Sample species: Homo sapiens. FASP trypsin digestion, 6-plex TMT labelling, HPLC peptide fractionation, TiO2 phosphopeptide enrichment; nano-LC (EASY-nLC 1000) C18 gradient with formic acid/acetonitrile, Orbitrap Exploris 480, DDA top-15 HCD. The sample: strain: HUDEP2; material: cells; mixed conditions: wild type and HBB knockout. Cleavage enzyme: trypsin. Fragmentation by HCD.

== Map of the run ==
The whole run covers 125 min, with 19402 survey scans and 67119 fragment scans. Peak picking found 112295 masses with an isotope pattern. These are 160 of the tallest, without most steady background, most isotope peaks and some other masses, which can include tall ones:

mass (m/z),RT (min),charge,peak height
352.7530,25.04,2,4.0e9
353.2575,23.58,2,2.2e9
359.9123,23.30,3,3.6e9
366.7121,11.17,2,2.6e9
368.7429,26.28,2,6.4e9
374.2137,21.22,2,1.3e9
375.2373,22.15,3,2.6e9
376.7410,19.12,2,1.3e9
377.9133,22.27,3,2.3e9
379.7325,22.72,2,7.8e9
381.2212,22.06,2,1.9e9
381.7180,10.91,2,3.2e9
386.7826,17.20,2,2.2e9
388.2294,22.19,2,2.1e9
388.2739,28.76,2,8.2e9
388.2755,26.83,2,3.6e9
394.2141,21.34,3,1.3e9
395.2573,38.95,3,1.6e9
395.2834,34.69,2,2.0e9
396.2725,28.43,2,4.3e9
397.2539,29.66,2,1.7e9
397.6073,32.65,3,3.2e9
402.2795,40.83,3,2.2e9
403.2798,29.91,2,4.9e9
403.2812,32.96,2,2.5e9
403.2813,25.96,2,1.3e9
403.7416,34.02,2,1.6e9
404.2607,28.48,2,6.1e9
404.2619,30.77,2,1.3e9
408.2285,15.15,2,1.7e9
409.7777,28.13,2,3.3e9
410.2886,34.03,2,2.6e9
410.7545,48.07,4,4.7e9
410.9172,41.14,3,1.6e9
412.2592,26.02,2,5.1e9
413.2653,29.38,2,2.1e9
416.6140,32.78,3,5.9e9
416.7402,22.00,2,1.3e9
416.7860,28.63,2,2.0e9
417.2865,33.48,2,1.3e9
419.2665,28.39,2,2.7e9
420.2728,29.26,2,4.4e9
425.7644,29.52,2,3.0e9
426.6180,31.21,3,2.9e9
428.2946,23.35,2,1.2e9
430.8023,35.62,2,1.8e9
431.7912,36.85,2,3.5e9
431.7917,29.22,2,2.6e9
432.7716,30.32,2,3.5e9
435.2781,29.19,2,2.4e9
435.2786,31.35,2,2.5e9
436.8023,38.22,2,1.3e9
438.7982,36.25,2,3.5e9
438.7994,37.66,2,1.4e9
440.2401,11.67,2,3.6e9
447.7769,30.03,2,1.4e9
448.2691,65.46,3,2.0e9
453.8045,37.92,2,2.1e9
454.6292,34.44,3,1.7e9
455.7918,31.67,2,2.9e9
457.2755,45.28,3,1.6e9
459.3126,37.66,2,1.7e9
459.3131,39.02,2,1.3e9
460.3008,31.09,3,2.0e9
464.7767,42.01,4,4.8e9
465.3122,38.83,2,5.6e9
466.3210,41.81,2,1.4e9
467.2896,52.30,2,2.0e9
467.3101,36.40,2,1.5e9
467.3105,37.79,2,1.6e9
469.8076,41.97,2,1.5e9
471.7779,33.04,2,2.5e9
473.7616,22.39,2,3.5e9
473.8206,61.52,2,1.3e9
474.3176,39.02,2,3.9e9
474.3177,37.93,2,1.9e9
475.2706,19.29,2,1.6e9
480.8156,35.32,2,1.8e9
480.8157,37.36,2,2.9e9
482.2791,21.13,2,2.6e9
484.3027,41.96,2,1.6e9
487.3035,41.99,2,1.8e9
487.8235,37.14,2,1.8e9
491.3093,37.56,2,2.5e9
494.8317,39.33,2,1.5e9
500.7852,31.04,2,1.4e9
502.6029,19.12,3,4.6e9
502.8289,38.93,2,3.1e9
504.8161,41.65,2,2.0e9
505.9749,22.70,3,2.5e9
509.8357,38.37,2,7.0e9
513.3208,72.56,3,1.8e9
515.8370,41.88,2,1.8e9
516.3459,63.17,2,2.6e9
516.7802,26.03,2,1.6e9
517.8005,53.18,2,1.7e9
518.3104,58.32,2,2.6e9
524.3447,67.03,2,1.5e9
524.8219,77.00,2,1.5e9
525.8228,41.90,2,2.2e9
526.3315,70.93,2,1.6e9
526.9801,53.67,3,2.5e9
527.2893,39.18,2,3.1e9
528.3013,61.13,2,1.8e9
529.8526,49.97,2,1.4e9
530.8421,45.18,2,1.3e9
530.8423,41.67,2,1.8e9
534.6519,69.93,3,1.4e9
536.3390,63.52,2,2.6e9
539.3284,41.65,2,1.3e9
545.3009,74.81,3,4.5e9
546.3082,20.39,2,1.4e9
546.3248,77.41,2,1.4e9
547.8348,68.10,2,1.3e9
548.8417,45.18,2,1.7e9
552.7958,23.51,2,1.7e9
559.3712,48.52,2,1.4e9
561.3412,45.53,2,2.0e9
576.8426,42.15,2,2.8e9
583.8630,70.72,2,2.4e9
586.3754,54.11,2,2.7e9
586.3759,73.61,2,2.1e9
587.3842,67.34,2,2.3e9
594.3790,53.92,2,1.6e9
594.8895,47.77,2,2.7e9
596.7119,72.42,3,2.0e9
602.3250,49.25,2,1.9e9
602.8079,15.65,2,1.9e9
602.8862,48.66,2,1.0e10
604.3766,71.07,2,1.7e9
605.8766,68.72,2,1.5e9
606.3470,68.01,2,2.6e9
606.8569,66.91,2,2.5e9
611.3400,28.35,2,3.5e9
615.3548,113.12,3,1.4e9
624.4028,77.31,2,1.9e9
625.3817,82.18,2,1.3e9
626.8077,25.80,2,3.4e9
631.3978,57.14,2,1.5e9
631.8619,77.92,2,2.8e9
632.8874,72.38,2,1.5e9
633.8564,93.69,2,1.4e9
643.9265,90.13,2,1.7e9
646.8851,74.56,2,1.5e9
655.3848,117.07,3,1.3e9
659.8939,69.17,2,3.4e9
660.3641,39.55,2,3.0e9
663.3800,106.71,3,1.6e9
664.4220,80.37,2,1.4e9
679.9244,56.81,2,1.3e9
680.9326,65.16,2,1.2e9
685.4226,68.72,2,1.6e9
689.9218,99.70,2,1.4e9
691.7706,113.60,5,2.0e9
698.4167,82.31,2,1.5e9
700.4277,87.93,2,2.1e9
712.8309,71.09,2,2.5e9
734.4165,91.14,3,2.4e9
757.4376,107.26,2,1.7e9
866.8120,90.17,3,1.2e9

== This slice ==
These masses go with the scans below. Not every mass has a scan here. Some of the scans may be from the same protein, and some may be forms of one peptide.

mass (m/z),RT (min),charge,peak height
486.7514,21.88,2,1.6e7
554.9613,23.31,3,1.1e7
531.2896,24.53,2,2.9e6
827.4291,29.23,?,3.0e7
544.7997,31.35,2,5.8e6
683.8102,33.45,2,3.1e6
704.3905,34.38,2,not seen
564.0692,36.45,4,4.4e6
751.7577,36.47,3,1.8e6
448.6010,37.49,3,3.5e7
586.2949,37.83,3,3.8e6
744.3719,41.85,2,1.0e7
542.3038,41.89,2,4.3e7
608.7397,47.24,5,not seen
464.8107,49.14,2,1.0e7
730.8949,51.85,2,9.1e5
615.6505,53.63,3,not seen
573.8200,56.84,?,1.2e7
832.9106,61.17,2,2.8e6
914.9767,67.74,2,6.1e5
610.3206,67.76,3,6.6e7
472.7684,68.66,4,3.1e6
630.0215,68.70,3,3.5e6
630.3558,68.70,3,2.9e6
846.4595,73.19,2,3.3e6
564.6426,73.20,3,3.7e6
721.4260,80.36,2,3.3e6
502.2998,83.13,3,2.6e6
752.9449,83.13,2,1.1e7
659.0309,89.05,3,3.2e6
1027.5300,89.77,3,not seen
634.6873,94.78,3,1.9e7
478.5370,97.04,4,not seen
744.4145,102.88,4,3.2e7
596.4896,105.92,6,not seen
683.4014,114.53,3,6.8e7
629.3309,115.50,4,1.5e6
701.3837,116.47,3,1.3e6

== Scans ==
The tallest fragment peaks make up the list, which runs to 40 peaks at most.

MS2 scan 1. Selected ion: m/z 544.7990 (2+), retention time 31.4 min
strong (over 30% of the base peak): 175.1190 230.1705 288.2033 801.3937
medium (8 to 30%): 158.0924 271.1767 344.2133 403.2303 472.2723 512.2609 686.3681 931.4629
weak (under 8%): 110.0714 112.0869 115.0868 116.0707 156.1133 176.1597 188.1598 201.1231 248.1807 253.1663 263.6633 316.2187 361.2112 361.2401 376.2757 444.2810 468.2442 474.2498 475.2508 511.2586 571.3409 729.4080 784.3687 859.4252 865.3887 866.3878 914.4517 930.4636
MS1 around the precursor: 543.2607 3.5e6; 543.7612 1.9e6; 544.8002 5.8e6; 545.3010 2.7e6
Ion assignments: y1 at 175.1190; y2 at 288.2033; y3 at 403.2303; b1 at 344.2133; b2 at 472.2723; b3 at 571.3409; b4 at 686.3681; b5 at 801.3937; y1-NH3 at 158.0924; y2-NH3 at 271.1767; b5-NH3 at 784.3687; a1 at 316.2187; a2 at 444.2810; imm. R-NH3 at 112.0869; whole tag at 230.1705
Candidate peptides:
- [TMT6plex]-NQVDDIR | 99%
Source protein: Auxilin (DNAJC6, O75061)

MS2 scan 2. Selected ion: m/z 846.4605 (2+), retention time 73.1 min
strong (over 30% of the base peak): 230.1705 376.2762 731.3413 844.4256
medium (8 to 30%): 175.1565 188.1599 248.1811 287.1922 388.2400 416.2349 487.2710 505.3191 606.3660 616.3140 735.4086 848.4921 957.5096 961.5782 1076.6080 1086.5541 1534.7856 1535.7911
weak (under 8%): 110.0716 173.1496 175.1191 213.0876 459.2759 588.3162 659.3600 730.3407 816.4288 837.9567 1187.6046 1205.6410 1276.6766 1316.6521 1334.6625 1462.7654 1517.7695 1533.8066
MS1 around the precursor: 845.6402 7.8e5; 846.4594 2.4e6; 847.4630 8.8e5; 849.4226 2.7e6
Ion assignments: y1 at 376.2762; y2 at 505.3191; y3 at 606.3660; y4 at 735.4086; y5 at 848.4921; y6 at 961.5782; y7 at 1076.6080; y8 at 1205.6410; y9 at 1276.6766; b1 at 287.1922; b2 at 416.2349; b3 at 487.2710; b4 at 616.3140; b5 at 731.3413; b6 at 844.4256; b7 at 957.5096; b8 at 1086.5541; b9 at 1187.6046; b10 at 1316.6521; a2 at 388.2400; a3 at 459.2759; a4 at 588.3162; a6 at 816.4288; whole tag at 230.1705
Candidate peptides:
- [TMT6plex]-GEAEDILETEK[TMT6plex] | 99%
Source protein: Plasminogen receptor (KT) (PLGRKT, Q9HBL7)

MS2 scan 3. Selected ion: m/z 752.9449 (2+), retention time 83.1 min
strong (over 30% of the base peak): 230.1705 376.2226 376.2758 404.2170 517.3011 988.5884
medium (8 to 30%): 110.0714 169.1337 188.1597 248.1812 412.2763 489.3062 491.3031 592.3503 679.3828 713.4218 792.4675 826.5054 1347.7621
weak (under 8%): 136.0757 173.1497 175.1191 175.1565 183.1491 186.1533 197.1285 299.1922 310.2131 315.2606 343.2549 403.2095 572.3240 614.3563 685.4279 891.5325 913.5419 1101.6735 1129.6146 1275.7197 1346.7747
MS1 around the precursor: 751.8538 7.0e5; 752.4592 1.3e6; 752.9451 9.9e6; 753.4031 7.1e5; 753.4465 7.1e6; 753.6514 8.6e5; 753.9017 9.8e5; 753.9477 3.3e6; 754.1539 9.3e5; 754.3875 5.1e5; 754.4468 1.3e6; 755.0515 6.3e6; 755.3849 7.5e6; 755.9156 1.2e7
Ion assignments: y1 at 376.2758; y2 at 491.3031; y3 at 592.3503; y4 at 679.3828; y5 at 792.4675; y6 at 891.5325; y7 at 988.5884; y8 at 1101.6735; b1 at 404.2170; b2 at 517.3011; b3 at 614.3563; b4 at 713.4218; b5 at 826.5054; b6 at 913.5419; b8 at 1129.6146; a1 at 376.2226; a2 at 489.3062; a4 at 685.4279; internal-PV-CO at 169.1337; internal-PV at 197.1285; internal-LPV at 310.2131; whole tag at 230.1705
Candidate peptides:
- [+229.1629]-C[+71.0371]LPVLSTDK[+229.1629] | 90%
Source protein: COP9 signalosome complex subunit 6 (COPS6, Q7L5N1)

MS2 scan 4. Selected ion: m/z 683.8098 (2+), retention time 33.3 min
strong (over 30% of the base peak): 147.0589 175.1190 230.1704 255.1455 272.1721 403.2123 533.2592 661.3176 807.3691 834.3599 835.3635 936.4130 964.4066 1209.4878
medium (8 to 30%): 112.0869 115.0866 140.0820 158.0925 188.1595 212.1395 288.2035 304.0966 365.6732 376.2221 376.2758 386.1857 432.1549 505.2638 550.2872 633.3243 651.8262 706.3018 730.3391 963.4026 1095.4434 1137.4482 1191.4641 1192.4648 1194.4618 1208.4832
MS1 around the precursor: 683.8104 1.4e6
Ion assignments: y1 at 175.1190; y2 at 272.1721; y3 at 403.2123; y5 at 706.3018; y6 at 834.3599; y7 at 963.4026; b2 at 533.2592; b3 at 661.3176; b4 at 835.3635; b5 at 964.4066; b6 at 1095.4434; y1-NH3 at 158.0925; y2-NH3 at 255.1455; y3-NH3 at 386.1857; a1 at 376.2221; a2 at 505.2638; a3 at 633.3243; a4 at 807.3691; a5 at 936.4130; internal-C[+71.0371]E at 304.0966; internal-EQC[+71.0371] at 432.1549; imm. R-NH3 at 112.0869; whole tag at 230.1704
Candidate peptides:
- [+229.1629]-C[+71.0371]EQC[+71.0371]EMPR | 90%
Source protein: TGF-beta-activated kinase 1 and MAP3K7-binding protein 2 (TAB2, Q9NYJ8) (or a close relative)

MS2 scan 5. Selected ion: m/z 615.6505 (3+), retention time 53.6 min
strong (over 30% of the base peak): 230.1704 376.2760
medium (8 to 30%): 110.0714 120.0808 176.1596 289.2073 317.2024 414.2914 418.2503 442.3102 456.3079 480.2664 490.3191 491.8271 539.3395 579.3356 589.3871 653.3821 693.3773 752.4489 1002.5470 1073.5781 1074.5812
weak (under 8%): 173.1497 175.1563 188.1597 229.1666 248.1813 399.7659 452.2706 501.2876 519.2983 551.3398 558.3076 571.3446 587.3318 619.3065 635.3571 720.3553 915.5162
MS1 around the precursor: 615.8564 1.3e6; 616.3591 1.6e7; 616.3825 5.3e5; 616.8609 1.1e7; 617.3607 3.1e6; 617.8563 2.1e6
Ion assignments: y1 at 376.2760; y2 at 490.3191; y3 at 589.3871; b3 at 619.3065; b4 at 720.3553; imm. F at 120.0808; whole tag at 230.1704
Candidate peptides:
- [+229.1629]-TC[+71.0371]NTM[+15.9949]NQFVNK[+229.1629] | 90%
Source protein: COP9 signalosome complex subunit 6 (COPS6, Q7L5N1)

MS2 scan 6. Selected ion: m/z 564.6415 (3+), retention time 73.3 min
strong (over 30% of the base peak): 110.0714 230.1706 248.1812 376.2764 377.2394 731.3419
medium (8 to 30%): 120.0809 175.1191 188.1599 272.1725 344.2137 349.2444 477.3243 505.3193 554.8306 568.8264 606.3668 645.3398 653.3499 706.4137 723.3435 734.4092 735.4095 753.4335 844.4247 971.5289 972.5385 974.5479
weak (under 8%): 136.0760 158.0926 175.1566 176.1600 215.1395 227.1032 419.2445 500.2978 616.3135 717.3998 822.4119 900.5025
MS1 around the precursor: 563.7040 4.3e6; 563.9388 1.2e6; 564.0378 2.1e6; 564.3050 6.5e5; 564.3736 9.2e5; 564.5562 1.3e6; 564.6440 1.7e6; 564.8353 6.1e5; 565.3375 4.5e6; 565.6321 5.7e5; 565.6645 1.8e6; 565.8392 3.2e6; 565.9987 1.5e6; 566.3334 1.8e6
Same neutral mass as scan 2, at another charge and at about the same time. Recurring here: that scan's b4, b5, b6, y1, y2, y3 and y4.
Ion assignments: y1 at 376.2764; y2 at 505.3193; y3 at 606.3668; y4 at 735.4095; b4 at 616.3135; b5 at 731.3419; b6 at 844.4247; y4-H2O at 717.3998; whole tag at 230.1706
Candidate peptides:
- [TMT6plex]-GEAEDILETEK[TMT6plex] | 99%
Source protein: Plasminogen receptor (KT) (PLGRKT, Q9HBL7)

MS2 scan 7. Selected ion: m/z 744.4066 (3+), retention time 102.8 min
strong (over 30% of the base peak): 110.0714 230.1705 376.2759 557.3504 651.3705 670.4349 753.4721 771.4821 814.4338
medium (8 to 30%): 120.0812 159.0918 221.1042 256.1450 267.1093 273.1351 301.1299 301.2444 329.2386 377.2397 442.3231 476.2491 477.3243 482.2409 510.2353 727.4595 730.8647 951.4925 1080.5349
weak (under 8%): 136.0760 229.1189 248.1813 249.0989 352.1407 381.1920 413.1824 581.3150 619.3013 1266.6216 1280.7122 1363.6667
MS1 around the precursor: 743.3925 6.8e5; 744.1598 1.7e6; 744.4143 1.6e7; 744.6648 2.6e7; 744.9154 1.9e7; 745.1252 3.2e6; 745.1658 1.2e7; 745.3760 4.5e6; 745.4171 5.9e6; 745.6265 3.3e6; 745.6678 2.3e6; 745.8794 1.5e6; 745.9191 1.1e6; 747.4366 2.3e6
Ion assignments: y1 at 376.2759; y2 at 477.3243; y3 at 651.3705; y4 at 814.4338; y5 at 951.4925; y5++ at 476.2491; y6 at 1080.5349; y7 at 1266.6216; y8 at 1363.6667; y9++ at 730.8647; b1 at 329.2386; b2 at 442.3231; b3 at 557.3504; b4 at 670.4349; b5 at 771.4821; b9 at 1280.7122; b5-H2O at 753.4721; a1 at 301.2444; internal-ID at 229.1189; internal-EH-H2O at 249.0989; internal-EH at 267.1093; internal-HY-CO at 273.1351; internal-HY at 301.1299; internal-PPW at 381.1920; internal-PWE at 413.1824; internal-TPPW at 482.2409; internal-PPWE at 510.2353; imm. H at 110.0714; imm. Y at 136.0760; imm. W at 159.0918; whole tag at 230.1705
Candidate peptides:
- [+229.1629]-VIDLTPPWEHYC[+71.0371]TK[+229.1629] | 90%
Source protein: Auxilin (DNAJC6, O75061)

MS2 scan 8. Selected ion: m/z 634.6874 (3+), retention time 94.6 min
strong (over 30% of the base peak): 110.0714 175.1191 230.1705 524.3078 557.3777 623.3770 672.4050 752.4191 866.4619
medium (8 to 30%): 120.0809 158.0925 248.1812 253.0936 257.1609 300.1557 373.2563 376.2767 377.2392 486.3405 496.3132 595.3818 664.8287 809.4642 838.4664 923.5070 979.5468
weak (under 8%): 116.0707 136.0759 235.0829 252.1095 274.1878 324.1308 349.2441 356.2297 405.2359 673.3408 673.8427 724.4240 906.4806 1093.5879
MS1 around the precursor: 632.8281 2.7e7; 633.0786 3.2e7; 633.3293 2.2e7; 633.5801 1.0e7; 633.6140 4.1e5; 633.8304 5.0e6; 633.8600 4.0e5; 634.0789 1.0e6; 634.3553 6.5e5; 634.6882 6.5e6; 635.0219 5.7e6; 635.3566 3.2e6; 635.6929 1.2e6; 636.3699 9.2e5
Ion assignments: y1 at 175.1191; y2 at 274.1878; y3 at 373.2563; y4 at 486.3405; y5 at 557.3777; y6 at 672.4050; y7 at 809.4642; y7++ at 405.2359; y8 at 923.5070; b1 at 377.2392; b2 at 524.3078; b3 at 623.3770; b4 at 752.4191; b5 at 866.4619; b6 at 979.5468; b7 at 1093.5879; b9++ at 673.3408; y1-NH3 at 158.0925; y2-NH3 at 257.1609; y3-NH3 at 356.2297; y8-NH3 at 906.4806; b9-NH3++ at 664.8287; a1 at 349.2441; a2 at 496.3132; a3 at 595.3818; a4 at 724.4240; a5 at 838.4664; internal-NH at 252.1095; internal-HD at 253.0936; internal-DAI at 300.1557; internal-HDA at 324.1308; imm. H at 110.0714; imm. F at 120.0809; whole tag at 230.1705; b9++ iso1 at 673.8427
Candidate peptides:
- [TMT6plex]-FFVENLNHDAIVVR | 99%
Source protein: Proteasome activator complex subunit 4 (PSME4, Q14997)

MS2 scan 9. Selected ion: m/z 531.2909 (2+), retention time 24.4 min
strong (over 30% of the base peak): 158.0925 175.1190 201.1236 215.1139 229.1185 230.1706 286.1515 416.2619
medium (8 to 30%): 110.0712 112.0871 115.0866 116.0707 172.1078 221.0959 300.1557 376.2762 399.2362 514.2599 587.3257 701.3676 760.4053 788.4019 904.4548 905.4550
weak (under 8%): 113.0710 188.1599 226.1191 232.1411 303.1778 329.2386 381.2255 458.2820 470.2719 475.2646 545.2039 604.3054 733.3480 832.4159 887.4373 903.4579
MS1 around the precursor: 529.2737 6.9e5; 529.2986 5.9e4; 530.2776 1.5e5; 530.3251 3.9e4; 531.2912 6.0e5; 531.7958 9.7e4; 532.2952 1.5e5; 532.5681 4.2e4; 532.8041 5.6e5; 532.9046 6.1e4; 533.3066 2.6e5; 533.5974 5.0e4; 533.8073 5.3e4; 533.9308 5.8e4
Ion assignments: y1 at 175.1190; y4 at 475.2646; y5 at 604.3054; y6 at 733.3480; b1 at 329.2386; b2 at 458.2820; b3 at 587.3257; b4 at 701.3676; b5 at 788.4019; y1-NH3 at 158.0925; a5 at 760.4053; imm. R-NH3 at 112.0871; whole tag at 230.1706
Candidate peptides:
- [TMT6plex]-VEENSVR | 90%
Source protein: PHD finger protein 3 (PHF3, Q92576)

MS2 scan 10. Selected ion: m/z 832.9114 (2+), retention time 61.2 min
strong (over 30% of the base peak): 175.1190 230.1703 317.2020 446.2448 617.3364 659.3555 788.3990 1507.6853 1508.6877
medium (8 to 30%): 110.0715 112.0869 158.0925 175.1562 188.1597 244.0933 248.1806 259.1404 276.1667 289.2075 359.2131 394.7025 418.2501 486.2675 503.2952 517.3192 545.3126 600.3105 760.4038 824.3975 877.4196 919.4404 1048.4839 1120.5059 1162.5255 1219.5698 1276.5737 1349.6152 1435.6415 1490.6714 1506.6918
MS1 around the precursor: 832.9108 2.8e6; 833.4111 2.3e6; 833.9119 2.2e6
Ion assignments: y1 at 175.1190; y2 at 276.1667; y4 at 503.2952; y5 at 617.3364; y7 at 877.4196; y9 at 1120.5059; y10 at 1219.5698; b1 at 317.2020; b2 at 446.2448; b3 at 545.3126; b4 at 659.3555; b5 at 788.3990; b6 at 919.4404; b7 at 1048.4839; b8 at 1162.5255; b9 at 1276.5737; y1-NH3 at 158.0925; y2-NH3 at 259.1404; y4-NH3 at 486.2675; y5-NH3 at 600.3105; a1 at 289.2075; a2 at 418.2501; a3 at 517.3192; a5 at 760.4038; prec-NH3++ at 824.3975; internal-NE at 244.0933; imm. R-NH3 at 112.0869; whole tag at 230.1703
Candidate peptides:
- [TMT6plex]-SEVNEMENNLTR | 99%
Source protein: TGF-beta-activated kinase 1 and MAP3K7-binding protein 2 (TAB2, Q9NYJ8)

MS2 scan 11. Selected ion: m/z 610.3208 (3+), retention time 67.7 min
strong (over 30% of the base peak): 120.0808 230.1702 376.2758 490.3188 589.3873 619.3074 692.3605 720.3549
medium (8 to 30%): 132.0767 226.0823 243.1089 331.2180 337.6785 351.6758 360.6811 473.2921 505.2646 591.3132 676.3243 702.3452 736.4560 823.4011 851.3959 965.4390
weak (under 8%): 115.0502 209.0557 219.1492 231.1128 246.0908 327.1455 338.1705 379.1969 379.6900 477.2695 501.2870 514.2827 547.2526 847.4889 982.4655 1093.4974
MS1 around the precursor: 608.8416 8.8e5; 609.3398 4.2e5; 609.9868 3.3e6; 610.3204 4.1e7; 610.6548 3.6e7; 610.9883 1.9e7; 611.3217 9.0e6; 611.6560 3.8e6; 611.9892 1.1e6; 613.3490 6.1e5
Against scan 5, this peptide measures about 15.99 Da lighter. The peaks in common include that scan's b3, b4, y1, y2 and y3.
Ion assignments: y1 at 376.2758; y2 at 490.3188; y3 at 589.3873; y4 at 736.4560; b1 at 331.2180; b2 at 505.2646; b3 at 619.3074; b4 at 720.3549; b5 at 851.3959; b6 at 965.4390; b7 at 1093.4974; y2-NH3 at 473.2921; y5-NH3 at 847.4889; b4-H2O at 702.3452; a2 at 477.2695; a3 at 591.3132; a4 at 692.3605; a5 at 823.4011; internal-NQ at 243.1089; internal-MN at 246.0908; imm. F at 120.0808; whole tag at 230.1702
Candidate peptides:
- [+229.1629]-TC[+71.0371]NTMNQFVNK[+229.1629] | 90%
Source protein: COP9 signalosome complex subunit 6 (COPS6, Q7L5N1)

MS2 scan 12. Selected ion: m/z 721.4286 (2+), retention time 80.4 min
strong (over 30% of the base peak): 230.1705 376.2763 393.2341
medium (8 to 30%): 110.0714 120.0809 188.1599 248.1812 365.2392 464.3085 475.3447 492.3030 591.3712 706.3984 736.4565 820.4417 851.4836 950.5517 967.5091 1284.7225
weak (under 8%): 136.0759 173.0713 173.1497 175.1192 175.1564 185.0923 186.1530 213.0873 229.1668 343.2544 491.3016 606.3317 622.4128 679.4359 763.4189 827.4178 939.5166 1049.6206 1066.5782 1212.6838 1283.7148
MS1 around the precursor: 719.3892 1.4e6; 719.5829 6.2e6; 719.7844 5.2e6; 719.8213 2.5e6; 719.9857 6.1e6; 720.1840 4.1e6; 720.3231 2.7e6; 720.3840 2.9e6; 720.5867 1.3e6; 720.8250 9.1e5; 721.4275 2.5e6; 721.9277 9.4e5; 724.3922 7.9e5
Ion assignments: y1 at 376.2763; y2 at 475.3447; y3 at 622.4128; y4 at 679.4359; y5 at 736.4565; y6 at 851.4836; y7 at 950.5517; y8 at 1049.6206; b1 at 393.2341; b2 at 492.3030; b3 at 591.3712; b4 at 706.3984; b5 at 763.4189; b6 at 820.4417; b7 at 967.5091; b8 at 1066.5782; a1 at 365.2392; a2 at 464.3085; a7 at 939.5166; imm. F at 120.0809; imm. Y at 136.0759; whole tag at 230.1705
Candidate peptides:
- [TMT6plex]-YVVDGGFVK[TMT6plex] | 99%
Source protein: Probable ATP-dependent RNA helicase DHX40 (DHX40, Q8IX18)

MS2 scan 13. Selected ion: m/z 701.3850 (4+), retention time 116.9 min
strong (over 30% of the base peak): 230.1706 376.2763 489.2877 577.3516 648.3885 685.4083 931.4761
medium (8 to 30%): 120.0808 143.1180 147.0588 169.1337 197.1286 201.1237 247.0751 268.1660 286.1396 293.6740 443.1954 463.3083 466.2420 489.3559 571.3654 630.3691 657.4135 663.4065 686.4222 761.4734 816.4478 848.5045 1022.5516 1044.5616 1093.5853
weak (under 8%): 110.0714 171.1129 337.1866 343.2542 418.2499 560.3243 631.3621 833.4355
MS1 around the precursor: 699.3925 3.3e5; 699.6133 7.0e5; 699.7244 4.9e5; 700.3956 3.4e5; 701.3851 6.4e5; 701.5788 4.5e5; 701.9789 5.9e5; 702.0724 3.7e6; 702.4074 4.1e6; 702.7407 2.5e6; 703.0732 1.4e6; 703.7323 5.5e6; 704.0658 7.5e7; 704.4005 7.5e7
Ion assignments: y1 at 376.2763; y2 at 463.3083; y3 at 577.3516; y4 at 648.3885; y5 at 761.4734; y6 at 848.5045; y7 at 1022.5516; y8 at 1093.5853; b2 at 418.2499; b3 at 489.2877; b5 at 685.4083; b6 at 816.4478; b7 at 931.4761; b8 at 1044.5616; y3-NH3 at 560.3243; y4-NH3 at 631.3621; a5 at 657.4135; internal-LG-CO at 143.1180; internal-PV-CO at 169.1337; internal-LG at 171.1129; internal-PV at 197.1286; internal-SI at 201.1237; internal-MD at 247.0751; internal-APV at 268.1660; internal-GLD at 286.1396; internal-PVMD at 443.1954; whole tag at 230.1706
Candidate peptides:
- [+229.1629]-STAPVMDLLGLDAPVAC[+71.0371]SIANSK[+229.1629] | 90%
Source protein: Stromal membrane-associated protein 2 (SMAP2, Q8WU79)

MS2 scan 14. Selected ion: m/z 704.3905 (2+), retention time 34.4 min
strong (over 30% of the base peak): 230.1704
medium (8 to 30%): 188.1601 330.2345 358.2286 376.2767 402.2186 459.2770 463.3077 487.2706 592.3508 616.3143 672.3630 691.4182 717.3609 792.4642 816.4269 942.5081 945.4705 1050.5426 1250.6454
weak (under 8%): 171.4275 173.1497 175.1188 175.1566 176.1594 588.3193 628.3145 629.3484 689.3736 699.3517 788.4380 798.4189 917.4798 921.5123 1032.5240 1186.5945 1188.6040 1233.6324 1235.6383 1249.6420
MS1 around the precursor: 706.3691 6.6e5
Ion assignments: y1 at 376.2767; y2 at 463.3077; y3 at 592.3508; y4 at 691.4182; y5 at 792.4642; y6 at 921.5123; y7 at 1050.5426; b1 at 358.2286; b2 at 487.2706; b3 at 616.3143; b4 at 717.3609; b5 at 816.4269; b6 at 945.4705; b4-H2O at 699.3517; b5-H2O at 798.4189; a1 at 330.2345; a2 at 459.2770; a3 at 588.3193; a5 at 788.4380; a6 at 917.4798; whole tag at 230.1704
Candidate peptides:
- [TMT6plex]-QEETVESK[TMT6plex] | 99%
Source protein: PHD finger protein 3 (PHF3, Q92576)

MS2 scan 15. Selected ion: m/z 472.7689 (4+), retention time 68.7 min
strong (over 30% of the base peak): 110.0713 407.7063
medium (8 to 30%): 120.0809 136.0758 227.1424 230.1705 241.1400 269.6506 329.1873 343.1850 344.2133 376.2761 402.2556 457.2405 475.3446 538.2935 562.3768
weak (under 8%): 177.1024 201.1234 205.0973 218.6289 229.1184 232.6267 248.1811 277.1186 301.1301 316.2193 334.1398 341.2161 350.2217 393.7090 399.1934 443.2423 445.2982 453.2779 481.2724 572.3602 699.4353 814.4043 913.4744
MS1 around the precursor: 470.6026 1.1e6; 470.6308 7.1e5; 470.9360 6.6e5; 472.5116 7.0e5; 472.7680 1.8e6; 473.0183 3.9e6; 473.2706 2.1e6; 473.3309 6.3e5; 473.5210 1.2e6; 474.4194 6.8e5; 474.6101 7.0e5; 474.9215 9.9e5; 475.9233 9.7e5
Ion assignments: y1 at 376.2761; y2 at 475.3446; y3 at 562.3768; y4 at 699.4353; y4++ at 350.2217; b1 at 344.2133; b2 at 481.2724; b2++ at 241.1400; b3 at 538.2935; b3++ at 269.6506; b4++ at 343.1850; b5 at 814.4043; b5++ at 407.7063; b6 at 913.4744; b6++ at 457.2405; y4-H2O++ at 341.2161; b2-NH3++ at 232.6267; b5-NH3++ at 399.1934; a1 at 316.2193; a2 at 453.2779; internal-GF-CO at 177.1024; internal-EV-CO at 201.1234; internal-GF at 205.0973; internal-EV at 229.1184; internal-FE at 277.1186; internal-YH at 301.1301; internal-GFE at 334.1398; imm. H at 110.0713; imm. F at 120.0809; imm. Y at 136.0758; whole tag at 230.1705
Candidate peptides:
- [TMT6plex]-NHGFEVLYHSVK[TMT6plex] | 99%
Source protein: F-BAR domain only protein 1 (FCHO1, O14526)

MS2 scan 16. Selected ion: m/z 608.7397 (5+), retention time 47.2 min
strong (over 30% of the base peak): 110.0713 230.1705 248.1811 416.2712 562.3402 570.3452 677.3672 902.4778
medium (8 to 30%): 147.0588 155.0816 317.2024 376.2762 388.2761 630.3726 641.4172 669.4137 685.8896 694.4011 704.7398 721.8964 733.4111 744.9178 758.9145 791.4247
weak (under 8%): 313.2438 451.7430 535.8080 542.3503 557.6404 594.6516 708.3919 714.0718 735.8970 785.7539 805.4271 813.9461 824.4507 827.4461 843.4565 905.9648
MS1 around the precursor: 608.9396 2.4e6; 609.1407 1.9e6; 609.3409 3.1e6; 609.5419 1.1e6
Ion assignments: y1 at 376.2762; y4 at 805.4271; y5 at 902.4778; y5++ at 451.7430; b1 at 317.2024; b7++ at 630.3726; b8-H2O++ at 708.3919; imm. H at 110.0713; whole tag at 230.1705
Candidate peptides:
- [+229.1629]-SQ[+0.9840]VK[+229.1629]EEVC[+71.0371]M[+15.9949]SLK[+229.1629]PEYHK[+229.1629] | 25%
- [+229.1629]-SQVK[+229.1629]EEVC[+71.0371]M[+15.9949]SLK[+229.1629]PEYHK[+229.1629] at M+1 | 5%
The 1 Da shift has two readings: isotope or deamidation.
Source protein: PHD finger protein 3 (PHF3, Q92576), if the peptide is right

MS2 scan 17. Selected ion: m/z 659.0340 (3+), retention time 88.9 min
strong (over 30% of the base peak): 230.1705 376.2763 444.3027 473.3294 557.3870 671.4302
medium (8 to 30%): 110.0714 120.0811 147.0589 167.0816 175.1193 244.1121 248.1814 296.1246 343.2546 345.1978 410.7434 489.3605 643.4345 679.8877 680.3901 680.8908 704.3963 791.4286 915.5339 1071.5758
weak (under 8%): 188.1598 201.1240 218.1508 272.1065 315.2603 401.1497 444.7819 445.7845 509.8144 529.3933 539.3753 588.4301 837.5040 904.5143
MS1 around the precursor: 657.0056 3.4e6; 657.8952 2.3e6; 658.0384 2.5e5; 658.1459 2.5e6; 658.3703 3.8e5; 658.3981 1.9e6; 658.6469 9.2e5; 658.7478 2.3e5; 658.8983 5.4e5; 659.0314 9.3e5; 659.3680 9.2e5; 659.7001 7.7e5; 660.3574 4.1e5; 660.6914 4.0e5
Ion assignments: y1 at 376.2763; y2 at 473.3294; y4 at 704.3963; y5 at 791.4286; y6 at 904.5143; b1 at 343.2546; b2 at 444.3027; b3 at 557.3870; b4 at 671.4302; b7 at 1071.5758; b3-H2O at 539.3753; a1 at 315.2603; a3 at 529.3933; a4 at 643.4345; internal-IS at 201.1240; internal-PC[+71.0371]-CO at 244.1121; internal-PC[+71.0371] at 272.1065; internal-PC[+71.0371]E at 401.1497; whole tag at 230.1705
Candidate peptides:
- [+229.1629]-LTINPC[+71.0371]EISGC[+71.0371]PK[+229.1629] | 90%
Source protein: Proteasome activator complex subunit 4 (PSME4, Q14997)

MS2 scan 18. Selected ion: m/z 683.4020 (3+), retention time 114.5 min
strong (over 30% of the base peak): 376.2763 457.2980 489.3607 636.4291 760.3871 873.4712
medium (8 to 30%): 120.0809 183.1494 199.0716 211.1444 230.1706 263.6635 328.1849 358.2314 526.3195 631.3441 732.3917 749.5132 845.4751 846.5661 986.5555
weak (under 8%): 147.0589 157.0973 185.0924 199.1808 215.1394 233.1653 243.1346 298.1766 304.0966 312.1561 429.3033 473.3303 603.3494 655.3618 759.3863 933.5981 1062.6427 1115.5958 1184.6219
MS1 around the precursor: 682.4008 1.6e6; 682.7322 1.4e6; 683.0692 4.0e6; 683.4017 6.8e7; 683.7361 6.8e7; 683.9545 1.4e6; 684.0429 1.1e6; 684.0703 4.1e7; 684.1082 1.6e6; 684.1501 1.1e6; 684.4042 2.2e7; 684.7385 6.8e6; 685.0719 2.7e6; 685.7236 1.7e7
Ion assignments: y1 at 376.2763; y2 at 489.3607; y3 at 636.4291; y4 at 749.5132; y5 at 846.5661; y6 at 933.5981; y7 at 1062.6427; b1 at 358.2314; b2 at 457.2980; b3 at 631.3441; b4 at 760.3871; b5 at 873.4712; b6 at 986.5555; b7 at 1115.5958; b8-H2O at 1184.6219; a2 at 429.3033; a3 at 603.3494; a4 at 732.3917; a5 at 845.4751; internal-SP-CO at 157.0973; internal-PL-CO at 183.1494; internal-SP at 185.0924; internal-PL at 211.1444; internal-EI-CO at 215.1394; internal-EI at 243.1346; internal-SPL at 298.1766; internal-C[+71.0371]E at 304.0966; imm. F at 120.0809; whole tag at 230.1706
Candidate peptides:
- [+229.1629]-QVC[+71.0371]EIIESPLFLK[+229.1629] | 90%
Source protein: COP9 signalosome complex subunit 6 (COPS6, Q7L5N1)

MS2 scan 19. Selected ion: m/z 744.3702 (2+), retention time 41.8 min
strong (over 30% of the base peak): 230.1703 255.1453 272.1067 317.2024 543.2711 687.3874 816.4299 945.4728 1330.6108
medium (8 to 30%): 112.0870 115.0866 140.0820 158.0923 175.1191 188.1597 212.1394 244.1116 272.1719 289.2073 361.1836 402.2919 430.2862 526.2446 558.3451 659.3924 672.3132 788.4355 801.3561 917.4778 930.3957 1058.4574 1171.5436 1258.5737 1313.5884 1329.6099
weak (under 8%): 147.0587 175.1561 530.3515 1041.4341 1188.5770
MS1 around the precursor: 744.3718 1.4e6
Ion assignments: y1 at 175.1191; y2 at 272.1719; y4 at 543.2711; y5 at 672.3132; y6 at 801.3561; y7 at 930.3957; y8 at 1058.4574; y9 at 1171.5436; b1 at 317.2024; b2 at 430.2862; b3 at 558.3451; b4 at 687.3874; b5 at 816.4299; b6 at 945.4728; y1-NH3 at 158.0923; y2-NH3 at 255.1453; y4-NH3 at 526.2446; y8-NH3 at 1041.4341; a1 at 289.2073; a2 at 402.2919; a3 at 530.3515; a4 at 659.3924; a5 at 788.4355; a6 at 917.4778; internal-PC[+71.0371]-CO at 244.1116; internal-PC[+71.0371] at 272.1067; imm. R-NH3 at 112.0870; whole tag at 230.1703
Candidate peptides:
- [+229.1629]-SLQEEEPC[+71.0371]PR | 90%
Source protein: Muskelin (MKLN1, Q9UL63)

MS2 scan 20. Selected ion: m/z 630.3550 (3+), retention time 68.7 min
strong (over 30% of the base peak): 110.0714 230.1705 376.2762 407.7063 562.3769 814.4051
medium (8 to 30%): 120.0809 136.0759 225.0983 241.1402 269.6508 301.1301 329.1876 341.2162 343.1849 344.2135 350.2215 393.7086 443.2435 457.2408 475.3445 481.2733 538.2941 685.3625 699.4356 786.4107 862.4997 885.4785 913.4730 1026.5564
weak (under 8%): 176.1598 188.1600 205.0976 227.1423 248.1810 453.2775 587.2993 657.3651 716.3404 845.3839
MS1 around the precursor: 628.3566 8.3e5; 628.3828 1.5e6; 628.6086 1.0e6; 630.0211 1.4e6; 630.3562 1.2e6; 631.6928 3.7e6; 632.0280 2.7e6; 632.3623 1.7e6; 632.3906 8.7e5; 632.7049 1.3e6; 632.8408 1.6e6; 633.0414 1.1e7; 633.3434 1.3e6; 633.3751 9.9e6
Ion assignments: y1 at 376.2762; y2 at 475.3445; y3 at 562.3769; y4 at 699.4356; y4++ at 350.2215; y5 at 862.4997; b1 at 344.2135; b2 at 481.2733; b2++ at 241.1402; b3 at 538.2941; b3++ at 269.6508; b4 at 685.3625; b4++ at 343.1849; b5 at 814.4051; b5++ at 407.7063; b6 at 913.4730; b6++ at 457.2408; b7 at 1026.5564; y4-H2O++ at 341.2162; a2 at 453.2775; a4 at 657.3651; a5 at 786.4107; a6 at 885.4785; internal-GF at 205.0976; internal-HS at 225.0983; internal-YH at 301.1301; imm. H at 110.0714; imm. F at 120.0809; imm. Y at 136.0759; whole tag at 230.1705
Candidate peptides:
- [TMT6plex]-NHGFEVLYHSVK[TMT6plex] at M+1 | 99%
Source protein: F-BAR domain only protein 1 (FCHO1, O14526)

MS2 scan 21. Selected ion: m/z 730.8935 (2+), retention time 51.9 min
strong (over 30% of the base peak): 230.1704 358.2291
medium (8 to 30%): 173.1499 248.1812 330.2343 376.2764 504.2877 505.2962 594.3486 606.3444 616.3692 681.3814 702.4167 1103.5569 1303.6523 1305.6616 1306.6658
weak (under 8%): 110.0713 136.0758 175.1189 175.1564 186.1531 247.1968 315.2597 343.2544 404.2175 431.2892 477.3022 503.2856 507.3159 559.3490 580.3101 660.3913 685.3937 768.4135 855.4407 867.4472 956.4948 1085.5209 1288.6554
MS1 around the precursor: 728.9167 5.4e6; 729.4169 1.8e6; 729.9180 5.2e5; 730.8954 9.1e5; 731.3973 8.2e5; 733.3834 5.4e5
Ion assignments: y1 at 376.2764; y2 at 507.3159; y3 at 594.3486; y4 at 681.3814; y5 at 768.4135; y6 at 855.4407; y7 at 956.4948; y8 at 1103.5569; b1 at 358.2291; b2 at 505.2962; b3 at 606.3444; b6 at 867.4472; b8 at 1085.5209; a1 at 330.2343; a2 at 477.3022; whole tag at 230.1704
Candidate peptides:
- [TMT6plex]-QFTSSSSMK[TMT6plex] | 99%
Source protein: Keratin, type I cytoskeletal 14 (KRT14, P02533) (or a close relative), a common contaminant

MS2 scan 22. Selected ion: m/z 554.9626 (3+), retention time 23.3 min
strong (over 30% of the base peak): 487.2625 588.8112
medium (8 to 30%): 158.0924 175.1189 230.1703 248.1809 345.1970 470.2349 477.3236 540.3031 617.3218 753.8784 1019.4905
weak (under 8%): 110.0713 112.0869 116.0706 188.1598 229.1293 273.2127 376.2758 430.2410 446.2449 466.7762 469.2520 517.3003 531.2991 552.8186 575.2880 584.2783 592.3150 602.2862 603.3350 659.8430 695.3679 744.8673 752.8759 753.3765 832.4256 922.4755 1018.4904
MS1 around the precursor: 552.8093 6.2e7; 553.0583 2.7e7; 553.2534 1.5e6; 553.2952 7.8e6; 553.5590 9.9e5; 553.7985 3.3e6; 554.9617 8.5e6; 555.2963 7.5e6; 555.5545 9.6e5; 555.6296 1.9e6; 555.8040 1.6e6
Ion assignments: y1 at 175.1189; y4 at 430.2410; y5 at 487.2625; y6 at 602.2862; y10++ at 659.8430; b1 at 345.1970; b2 at 446.2449; b3 at 575.2880; b4++ at 466.7762; b5++ at 531.2991; b6++ at 588.8112; b7++ at 617.3218; y1-NH3 at 158.0924; y2-NH3 at 229.1293; y5-H2O at 469.2520; y5-NH3 at 470.2349; y6-H2O at 584.2783; imm. R-NH3 at 112.0869; whole tag at 230.1703
Candidate peptides:
- [TMT6plex]-DTEK[TMT6plex]EN[Deamidated]GPSAR | 99%
Source protein: Muskelin (MKLN1, Q9UL63)

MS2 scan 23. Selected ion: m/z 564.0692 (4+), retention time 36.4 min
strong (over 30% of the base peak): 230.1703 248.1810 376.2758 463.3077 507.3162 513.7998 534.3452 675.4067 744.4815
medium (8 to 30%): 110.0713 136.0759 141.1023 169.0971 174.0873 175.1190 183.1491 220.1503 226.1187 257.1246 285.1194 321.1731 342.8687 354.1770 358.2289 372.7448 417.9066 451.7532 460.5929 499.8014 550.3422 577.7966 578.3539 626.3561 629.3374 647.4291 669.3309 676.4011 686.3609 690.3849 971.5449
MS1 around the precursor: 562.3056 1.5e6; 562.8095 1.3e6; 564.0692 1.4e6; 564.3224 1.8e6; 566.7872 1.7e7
Ion assignments: y1 at 376.2758; y2 at 507.3162; y3 at 578.3539; y4 at 675.4067; b1 at 358.2289; b3 at 669.3309; b4++ at 513.7998; b4+++ at 342.8687; b6++ at 626.3561; b6+++ at 417.9066; b7++ at 690.3849; b7+++ at 460.5929; internal-PQQ at 354.1770; imm. H at 110.0713; whole tag at 230.1703
Candidate peptides:
- [+229.1629]-QC[+71.0371]HK[+229.1629]PQQQAPAMK[+229.1629] | 90%
Source protein: PHD finger protein 3 (PHF3, Q92576)

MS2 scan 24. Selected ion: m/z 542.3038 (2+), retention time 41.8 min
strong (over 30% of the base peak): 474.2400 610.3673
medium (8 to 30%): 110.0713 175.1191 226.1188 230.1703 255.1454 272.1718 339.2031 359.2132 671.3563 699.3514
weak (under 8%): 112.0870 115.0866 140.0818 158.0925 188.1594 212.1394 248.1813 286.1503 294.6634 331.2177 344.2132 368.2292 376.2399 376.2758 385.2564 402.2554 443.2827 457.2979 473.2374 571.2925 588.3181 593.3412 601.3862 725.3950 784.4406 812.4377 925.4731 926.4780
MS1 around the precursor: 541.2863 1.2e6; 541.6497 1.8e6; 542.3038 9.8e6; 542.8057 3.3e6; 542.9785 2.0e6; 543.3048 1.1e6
Ion assignments: y1 at 175.1191; y2 at 272.1718; y3 at 385.2564; y5 at 610.3673; y6 at 725.3950; b1 at 359.2132; b2 at 474.2400; b3 at 571.2925; b4 at 699.3514; b5 at 812.4377; y1-NH3 at 158.0925; y2-NH3 at 255.1454; y3-NH3 at 368.2292; y5-NH3 at 593.3412; a1 at 331.2177; a4 at 671.3563; a5 at 784.4406; internal-PQ at 226.1188; internal-PQL at 339.2031; imm. R-NH3 at 112.0870; whole tag at 230.1703
Candidate peptides:
- [TMT6plex]-EDPQLPR | 99%
Source protein: Stromal membrane-associated protein 2 (SMAP2, Q8WU79)

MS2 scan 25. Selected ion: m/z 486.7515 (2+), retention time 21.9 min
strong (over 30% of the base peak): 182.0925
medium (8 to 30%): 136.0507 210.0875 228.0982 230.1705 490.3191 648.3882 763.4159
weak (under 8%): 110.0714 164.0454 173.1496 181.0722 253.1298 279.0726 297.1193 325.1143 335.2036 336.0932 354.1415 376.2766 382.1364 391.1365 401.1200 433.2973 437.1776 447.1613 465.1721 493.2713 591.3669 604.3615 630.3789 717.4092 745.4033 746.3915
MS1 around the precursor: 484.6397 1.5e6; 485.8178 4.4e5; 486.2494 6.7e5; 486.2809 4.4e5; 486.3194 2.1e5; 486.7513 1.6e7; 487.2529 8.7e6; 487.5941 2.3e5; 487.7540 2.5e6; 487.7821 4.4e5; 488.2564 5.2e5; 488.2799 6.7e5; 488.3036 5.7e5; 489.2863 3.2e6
Ion assignments: y1 at 376.2766; y2 at 433.2973; y3 at 490.3191; b3 at 354.1415; b4-H2O at 465.1721; imm. H at 110.0714; whole tag at 230.1705
Candidate peptides:
- [Acetyl]-SSHEGGK[TMT6plex] | 60%
Source protein: Translation machinery-associated protein 7B (TMA7B, A0A024R1R8), if the peptide is right

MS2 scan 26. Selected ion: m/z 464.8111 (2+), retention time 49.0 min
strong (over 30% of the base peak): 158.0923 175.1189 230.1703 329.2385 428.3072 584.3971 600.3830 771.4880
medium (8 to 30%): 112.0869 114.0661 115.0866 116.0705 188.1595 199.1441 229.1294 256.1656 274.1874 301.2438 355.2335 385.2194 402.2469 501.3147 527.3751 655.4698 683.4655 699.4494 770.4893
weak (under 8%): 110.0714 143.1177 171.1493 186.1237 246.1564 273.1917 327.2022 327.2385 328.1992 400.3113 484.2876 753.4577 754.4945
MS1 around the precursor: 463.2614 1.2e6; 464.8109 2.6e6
Ion assignments: y1 at 175.1189; y2 at 246.1564; y4 at 402.2469; y5 at 501.3147; y6 at 600.3830; b1 at 329.2385; b2 at 428.3072; b3 at 527.3751; b4 at 584.3971; b5 at 683.4655; y1-NH3 at 158.0923; y2-NH3 at 229.1294; y3-NH3 at 328.1992; y4-NH3 at 385.2194; y5-NH3 at 484.2876; a1 at 301.2438; a2 at 400.3113; a5 at 655.4698; internal-VV-CO at 171.1493; internal-VV at 199.1441; internal-VVG at 256.1656; internal-VGVA at 327.2022; internal-VVGV at 355.2335; imm. R-NH3 at 112.0869; whole tag at 230.1703
Candidate peptides:
- [TMT6plex]-VVVGVAR | 99%
Source protein: PHD finger protein 3 (PHF3, Q92576)

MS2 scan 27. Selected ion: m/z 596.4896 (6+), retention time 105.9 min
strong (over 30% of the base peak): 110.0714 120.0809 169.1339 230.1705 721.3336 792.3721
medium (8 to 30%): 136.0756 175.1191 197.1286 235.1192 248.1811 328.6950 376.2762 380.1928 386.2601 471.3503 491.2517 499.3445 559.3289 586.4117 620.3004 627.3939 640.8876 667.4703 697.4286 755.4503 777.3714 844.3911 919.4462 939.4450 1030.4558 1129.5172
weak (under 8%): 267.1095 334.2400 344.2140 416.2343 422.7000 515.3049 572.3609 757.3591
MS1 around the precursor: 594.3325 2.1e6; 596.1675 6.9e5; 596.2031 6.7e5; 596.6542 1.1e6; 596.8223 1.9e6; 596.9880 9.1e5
Ion assignments: y1 at 175.1191; y5 at 620.3004; y6 at 757.3591; y7 at 844.3911; y7++ at 422.7000; y9 at 1030.4558; y10 at 1129.5172; b1 at 344.2140; b4 at 721.3336; b5 at 792.3721; b6 at 939.4450; y16-H2O++ at 919.4462; internal-PV-CO at 169.1339; internal-PV at 197.1286; internal-PH at 235.1192; internal-EH at 267.1095; internal-HLE at 380.1928; internal-LK[TMT6plex] at 471.3503; internal-PVLK[TMT6plex] at 667.4703; imm. H at 110.0714; imm. F at 120.0809; whole tag at 230.1705
Candidate peptides:
- [TMT6plex]-NFDDAFLPVLK[TMT6plex]PHLEHLVADSHESTQR | 90%
Source protein: Proteasome activator complex subunit 4 (PSME4, Q14997)

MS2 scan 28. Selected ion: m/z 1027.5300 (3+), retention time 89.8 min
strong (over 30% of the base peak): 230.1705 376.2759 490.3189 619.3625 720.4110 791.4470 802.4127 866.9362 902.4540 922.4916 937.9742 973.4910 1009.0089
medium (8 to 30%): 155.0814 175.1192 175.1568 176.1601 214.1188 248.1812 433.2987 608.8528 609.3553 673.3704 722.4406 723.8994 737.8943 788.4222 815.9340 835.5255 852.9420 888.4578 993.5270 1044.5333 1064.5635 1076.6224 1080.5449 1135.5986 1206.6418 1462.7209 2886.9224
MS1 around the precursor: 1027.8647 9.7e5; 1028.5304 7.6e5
Ion assignments: y1 at 376.2759; y2 at 433.2987; y3 at 490.3189; y4 at 619.3625; y5 at 720.4110; y6 at 791.4470; y7 at 922.4916; y8 at 993.5270; y9 at 1064.5635; y10 at 1135.5986; y11 at 1206.6418; b6++ at 608.8528; b7++ at 673.3704; b8++ at 737.8943; b9++ at 802.4127; b10++ at 866.9362; b11++ at 902.4540; b12++ at 937.9742; b13++ at 973.4910; b14++ at 1009.0089; b15++ at 1044.5333; internal-AAA at 214.1188; whole tag at 230.1705; b6++ iso1 at 609.3553
Candidate peptides:
- [Acetyl]-SDQK[TMT6plex]K[TMT6plex]EEEEEAAAAAAMATEGGK[TMT6plex] | 99%
Source protein: Transcription factor Sp4 (SP4, Q02446)

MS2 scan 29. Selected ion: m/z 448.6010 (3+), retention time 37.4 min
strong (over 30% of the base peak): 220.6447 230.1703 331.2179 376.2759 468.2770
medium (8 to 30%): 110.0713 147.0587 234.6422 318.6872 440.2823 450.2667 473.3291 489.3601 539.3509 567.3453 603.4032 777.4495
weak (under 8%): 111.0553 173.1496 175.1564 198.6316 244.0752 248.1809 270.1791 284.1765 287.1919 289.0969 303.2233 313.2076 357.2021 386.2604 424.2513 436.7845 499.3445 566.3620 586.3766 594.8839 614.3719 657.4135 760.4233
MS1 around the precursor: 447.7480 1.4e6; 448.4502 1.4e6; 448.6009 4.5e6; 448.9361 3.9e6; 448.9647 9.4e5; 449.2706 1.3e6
Ion assignments: y1 at 376.2759; y2 at 489.3601; y3 at 603.4032; y4 at 777.4495; b1 at 331.2179; b2 at 468.2770; b2++ at 234.6422; b3 at 567.3453; b3++ at 284.1765; y3-NH3 at 586.3766; y4-NH3 at 760.4233; b2-H2O at 450.2667; a1 at 303.2233; a2 at 440.2823; a3 at 539.3509; internal-C[+71.0371]N at 289.0969; imm. H at 110.0713; whole tag at 230.1703
Candidate peptides:
- [+229.1629]-THVC[+71.0371]NLK[+229.1629] | 90%
Source protein: Muskelin (MKLN1, Q9UL63)

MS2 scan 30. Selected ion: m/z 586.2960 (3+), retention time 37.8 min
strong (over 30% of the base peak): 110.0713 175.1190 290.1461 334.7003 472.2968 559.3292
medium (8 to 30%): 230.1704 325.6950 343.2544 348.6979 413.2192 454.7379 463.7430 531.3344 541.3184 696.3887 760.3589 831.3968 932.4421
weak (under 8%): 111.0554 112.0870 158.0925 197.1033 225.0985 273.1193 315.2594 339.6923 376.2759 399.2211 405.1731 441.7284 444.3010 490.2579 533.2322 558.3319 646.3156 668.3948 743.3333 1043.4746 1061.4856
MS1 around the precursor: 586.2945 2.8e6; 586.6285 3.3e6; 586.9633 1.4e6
Ion assignments: y1 at 175.1190; y2 at 290.1461; y3 at 405.1731; y4 at 533.2322; y5 at 646.3156; y6 at 760.3589; y7 at 831.3968; y8 at 932.4421; y9 at 1061.4856; b1 at 343.2544; b2 at 472.2968; b3 at 559.3292; b4 at 696.3887; b4++ at 348.6979; b5++ at 413.2192; b6++ at 463.7430; y1-NH3 at 158.0925; y2-NH3 at 273.1193; y6-NH3 at 743.3333; y9-H2O at 1043.4746; b3-H2O at 541.3184; b4-H2O++ at 339.6923; b6-H2O++ at 454.7379; b7-H2O++ at 490.2579; a1 at 315.2594; a2 at 444.3010; a3 at 531.3344; a4 at 668.3948; internal-SH-CO at 197.1033; internal-SH at 225.0985; imm. H at 110.0713; imm. R-NH3 at 112.0870; whole tag at 230.1704
Candidate peptides:
- [TMT6plex]-IESHETANLQDDR | 99%
Source protein: PHD finger protein 3 (PHF3, Q92576)

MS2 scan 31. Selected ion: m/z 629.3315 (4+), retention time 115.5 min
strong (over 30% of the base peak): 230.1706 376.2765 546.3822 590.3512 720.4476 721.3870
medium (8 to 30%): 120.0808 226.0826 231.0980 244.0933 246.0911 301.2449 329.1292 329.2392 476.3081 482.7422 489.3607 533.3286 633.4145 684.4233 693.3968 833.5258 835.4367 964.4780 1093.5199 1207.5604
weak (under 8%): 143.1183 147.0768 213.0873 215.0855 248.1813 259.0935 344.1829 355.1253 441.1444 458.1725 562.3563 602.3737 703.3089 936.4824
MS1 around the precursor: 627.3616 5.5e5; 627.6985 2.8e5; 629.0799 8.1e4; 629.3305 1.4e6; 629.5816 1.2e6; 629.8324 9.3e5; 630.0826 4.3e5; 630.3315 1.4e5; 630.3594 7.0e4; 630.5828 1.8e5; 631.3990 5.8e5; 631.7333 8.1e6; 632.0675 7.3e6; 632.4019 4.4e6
Ion assignments: y1 at 376.2765; y2 at 489.3607; y3 at 546.3822; y4 at 633.4145; y5 at 720.4476; y6 at 833.5258; b1 at 329.2392; b2 at 476.3081; b3 at 533.3286; b4 at 590.3512; b5 at 721.3870; b6 at 835.4367; b7 at 964.4780; b8 at 1093.5199; b9 at 1207.5604; a1 at 301.2449; a4 at 562.3563; a5 at 693.3968; a7 at 936.4824; internal-TE-H2O at 213.0873; internal-NE-H2O at 226.0826; internal-TE at 231.0980; internal-NE at 244.0933; internal-MN at 246.0911; internal-EE at 259.0935; internal-TEL at 344.1829; imm. F at 120.0808; whole tag at 230.1706
Candidate peptides:
- [TMT6plex]-VFGGMNEENMTELLSSGLK[TMT6plex] | 99%
Source protein: Muskelin (MKLN1, Q9UL63)

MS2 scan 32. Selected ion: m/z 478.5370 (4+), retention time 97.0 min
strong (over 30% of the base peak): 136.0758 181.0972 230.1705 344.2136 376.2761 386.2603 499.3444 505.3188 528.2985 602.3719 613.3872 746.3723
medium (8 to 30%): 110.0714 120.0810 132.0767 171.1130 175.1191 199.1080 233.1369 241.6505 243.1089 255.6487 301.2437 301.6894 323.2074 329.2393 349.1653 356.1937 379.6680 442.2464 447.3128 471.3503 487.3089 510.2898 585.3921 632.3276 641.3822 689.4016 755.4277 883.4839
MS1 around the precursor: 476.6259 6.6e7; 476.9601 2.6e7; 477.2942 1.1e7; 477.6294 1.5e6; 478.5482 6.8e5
Ion assignments: y1 at 376.2761; y2 at 505.3188; y3 at 602.3719; y3++ at 301.6894; y4 at 689.4016; b1 at 344.2136; b3 at 528.2985; b4 at 641.3822; b5 at 755.4277; b6 at 883.4839; y2-H2O at 487.3089; b3-H2O at 510.2898; a4 at 613.3872; internal-INQ at 356.1937; whole tag at 230.1705
Candidate peptides:
- [TMT6plex]-NPSINQILLSPEK[TMT6plex] | 99%
Source protein: Proteasome activator complex subunit 4 (PSME4, Q14997)

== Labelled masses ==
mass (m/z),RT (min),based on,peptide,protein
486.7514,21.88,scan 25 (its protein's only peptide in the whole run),[Acetyl]-SSHEGGK[TMT6plex] (uncertain),"TMA7B, if the peptide is right (rests on one peptide)"
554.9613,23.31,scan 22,[TMT6plex]-DTEK[TMT6plex]EN[Deamidated]GPSAR,MKLN1
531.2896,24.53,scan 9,[TMT6plex]-VEENSVR,PHF3
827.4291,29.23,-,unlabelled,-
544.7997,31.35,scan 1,[TMT6plex]-NQVDDIR,DNAJC6
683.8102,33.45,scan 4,[+229.1629]-C[+71.0371]EQC[+71.0371]EMPR,TAB2 (or a close relative)
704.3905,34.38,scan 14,[TMT6plex]-QEETVESK[TMT6plex],PHF3
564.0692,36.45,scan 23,[+229.1629]-QC[+71.0371]HK[+229.1629]PQQQAPAMK[+229.1629],PHF3
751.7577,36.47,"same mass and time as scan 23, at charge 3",[+229.1629]-QC[+71.0371]HK[+229.1629]PQQQAPAMK[+229.1629],PHF3
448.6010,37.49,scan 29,[+229.1629]-THVC[+71.0371]NLK[+229.1629],MKLN1
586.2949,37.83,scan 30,[TMT6plex]-IESHETANLQDDR,PHF3
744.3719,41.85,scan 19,[+229.1629]-SLQEEEPC[+71.0371]PR,MKLN1
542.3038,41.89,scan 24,[TMT6plex]-EDPQLPR,SMAP2
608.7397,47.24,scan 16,[+229.1629]-SQ[+0.9840]VK[+229.1629]EEVC[+71.0371]M[+15.9949]SLK[+229.1629]PEYHK[+229.1629] (only a guess),"PHF3, if the peptide is right"
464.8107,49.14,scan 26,[TMT6plex]-VVVGVAR,PHF3
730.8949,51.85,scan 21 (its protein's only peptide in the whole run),[TMT6plex]-QFTSSSSMK[TMT6plex],"KRT14 (or a close relative), a contaminant (rests on one peptide)"
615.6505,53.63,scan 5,[+229.1629]-TC[+71.0371]NTM[+15.9949]NQFVNK[+229.1629],COPS6
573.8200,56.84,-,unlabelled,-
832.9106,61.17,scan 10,[TMT6plex]-SEVNEMENNLTR,TAB2
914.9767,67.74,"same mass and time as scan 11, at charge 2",[+229.1629]-TC[+71.0371]NTMNQFVNK[+229.1629],COPS6
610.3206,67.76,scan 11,[+229.1629]-TC[+71.0371]NTMNQFVNK[+229.1629],COPS6
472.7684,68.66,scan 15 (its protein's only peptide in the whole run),[TMT6plex]-NHGFEVLYHSVK[TMT6plex],FCHO1 (rests on one peptide)
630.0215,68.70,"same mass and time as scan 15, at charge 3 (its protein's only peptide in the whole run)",[TMT6plex]-NHGFEVLYHSVK[TMT6plex],FCHO1 (rests on one peptide)
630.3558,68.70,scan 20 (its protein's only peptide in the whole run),[TMT6plex]-NHGFEVLYHSVK[TMT6plex] at M+1,FCHO1 (rests on one peptide)
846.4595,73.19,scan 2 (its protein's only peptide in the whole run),[TMT6plex]-GEAEDILETEK[TMT6plex],PLGRKT (rests on one peptide)
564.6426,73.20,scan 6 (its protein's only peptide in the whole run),[TMT6plex]-GEAEDILETEK[TMT6plex],PLGRKT (rests on one peptide)
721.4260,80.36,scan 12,[TMT6plex]-YVVDGGFVK[TMT6plex],DHX40
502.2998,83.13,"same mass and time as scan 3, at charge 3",[+229.1629]-C[+71.0371]LPVLSTDK[+229.1629],COPS6
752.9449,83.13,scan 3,[+229.1629]-C[+71.0371]LPVLSTDK[+229.1629],COPS6
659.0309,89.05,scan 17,[+229.1629]-LTINPC[+71.0371]EISGC[+71.0371]PK[+229.1629],PSME4
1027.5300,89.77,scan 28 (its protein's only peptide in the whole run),[Acetyl]-SDQK[TMT6plex]K[TMT6plex]EEEEEAAAAAAMATEGGK[TMT6plex],SP4 (rests on one peptide)
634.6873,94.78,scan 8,[TMT6plex]-FFVENLNHDAIVVR,PSME4
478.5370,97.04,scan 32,[TMT6plex]-NPSINQILLSPEK[TMT6plex],PSME4
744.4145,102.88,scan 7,[+229.1629]-VIDLTPPWEHYC[+71.0371]TK[+229.1629],DNAJC6
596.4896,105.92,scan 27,[TMT6plex]-NFDDAFLPVLK[TMT6plex]PHLEHLVADSHESTQR,PSME4
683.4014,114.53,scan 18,[+229.1629]-QVC[+71.0371]EIIESPLFLK[+229.1629],COPS6
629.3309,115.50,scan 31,[TMT6plex]-VFGGMNEENMTELLSSGLK[TMT6plex],MKLN1
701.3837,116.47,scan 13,[+229.1629]-STAPVMDLLGLDAPVAC[+71.0371]SIANSK[+229.1629],SMAP2

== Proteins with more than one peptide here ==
- Scans 1 and 7: 2 peptides of Auxilin (DNAJC6, O75061). These scans cover residues 89-95 and 371-384 of its 913 residues.
- Scans 3, 5, 11 and 18: 3 peptides of COP9 signalosome complex subunit 6 (COPS6, Q7L5N1). These scans cover residues 141-153, 266-274 and 298-308 of its 327 residues.
- Scans 4 and 10: 2 peptides of TGF-beta-activated kinase 1 and MAP3K7-binding protein 2 (TAB2, Q9NYJ8). These scans cover residues 563-574 and 684-691 of its 693 residues. 1 of the peptides could also come from a close relative.
- Scans 8, 17, 27 and 32: 4 peptides of Proteasome activator complex subunit 4 (PSME4, Q14997). These scans cover residues 1112-1124, 1188-1201, 1222-1234 and 1351-1377 of its 1843 residues.
- Scans 9, 14, 23, 26 and 30: 5 peptides of PHD finger protein 3 (PHF3, Q92576). These scans cover residues 118-124, 459-471, 626-638, 1139-1145 and 1582-1589 of its 2039 residues. Scan 16 may belong here too.
- Scans 13 and 24: 2 peptides of Stromal membrane-associated protein 2 (SMAP2, Q8WU79). These scans cover residues 168-174 and 180-202 of its 429 residues.
- Scans 19, 22, 29 and 31: 4 peptides of Muskelin (MKLN1, Q9UL63). These scans cover residues 79-85, 89-107, 316-326 and 575-584 of its 735 residues.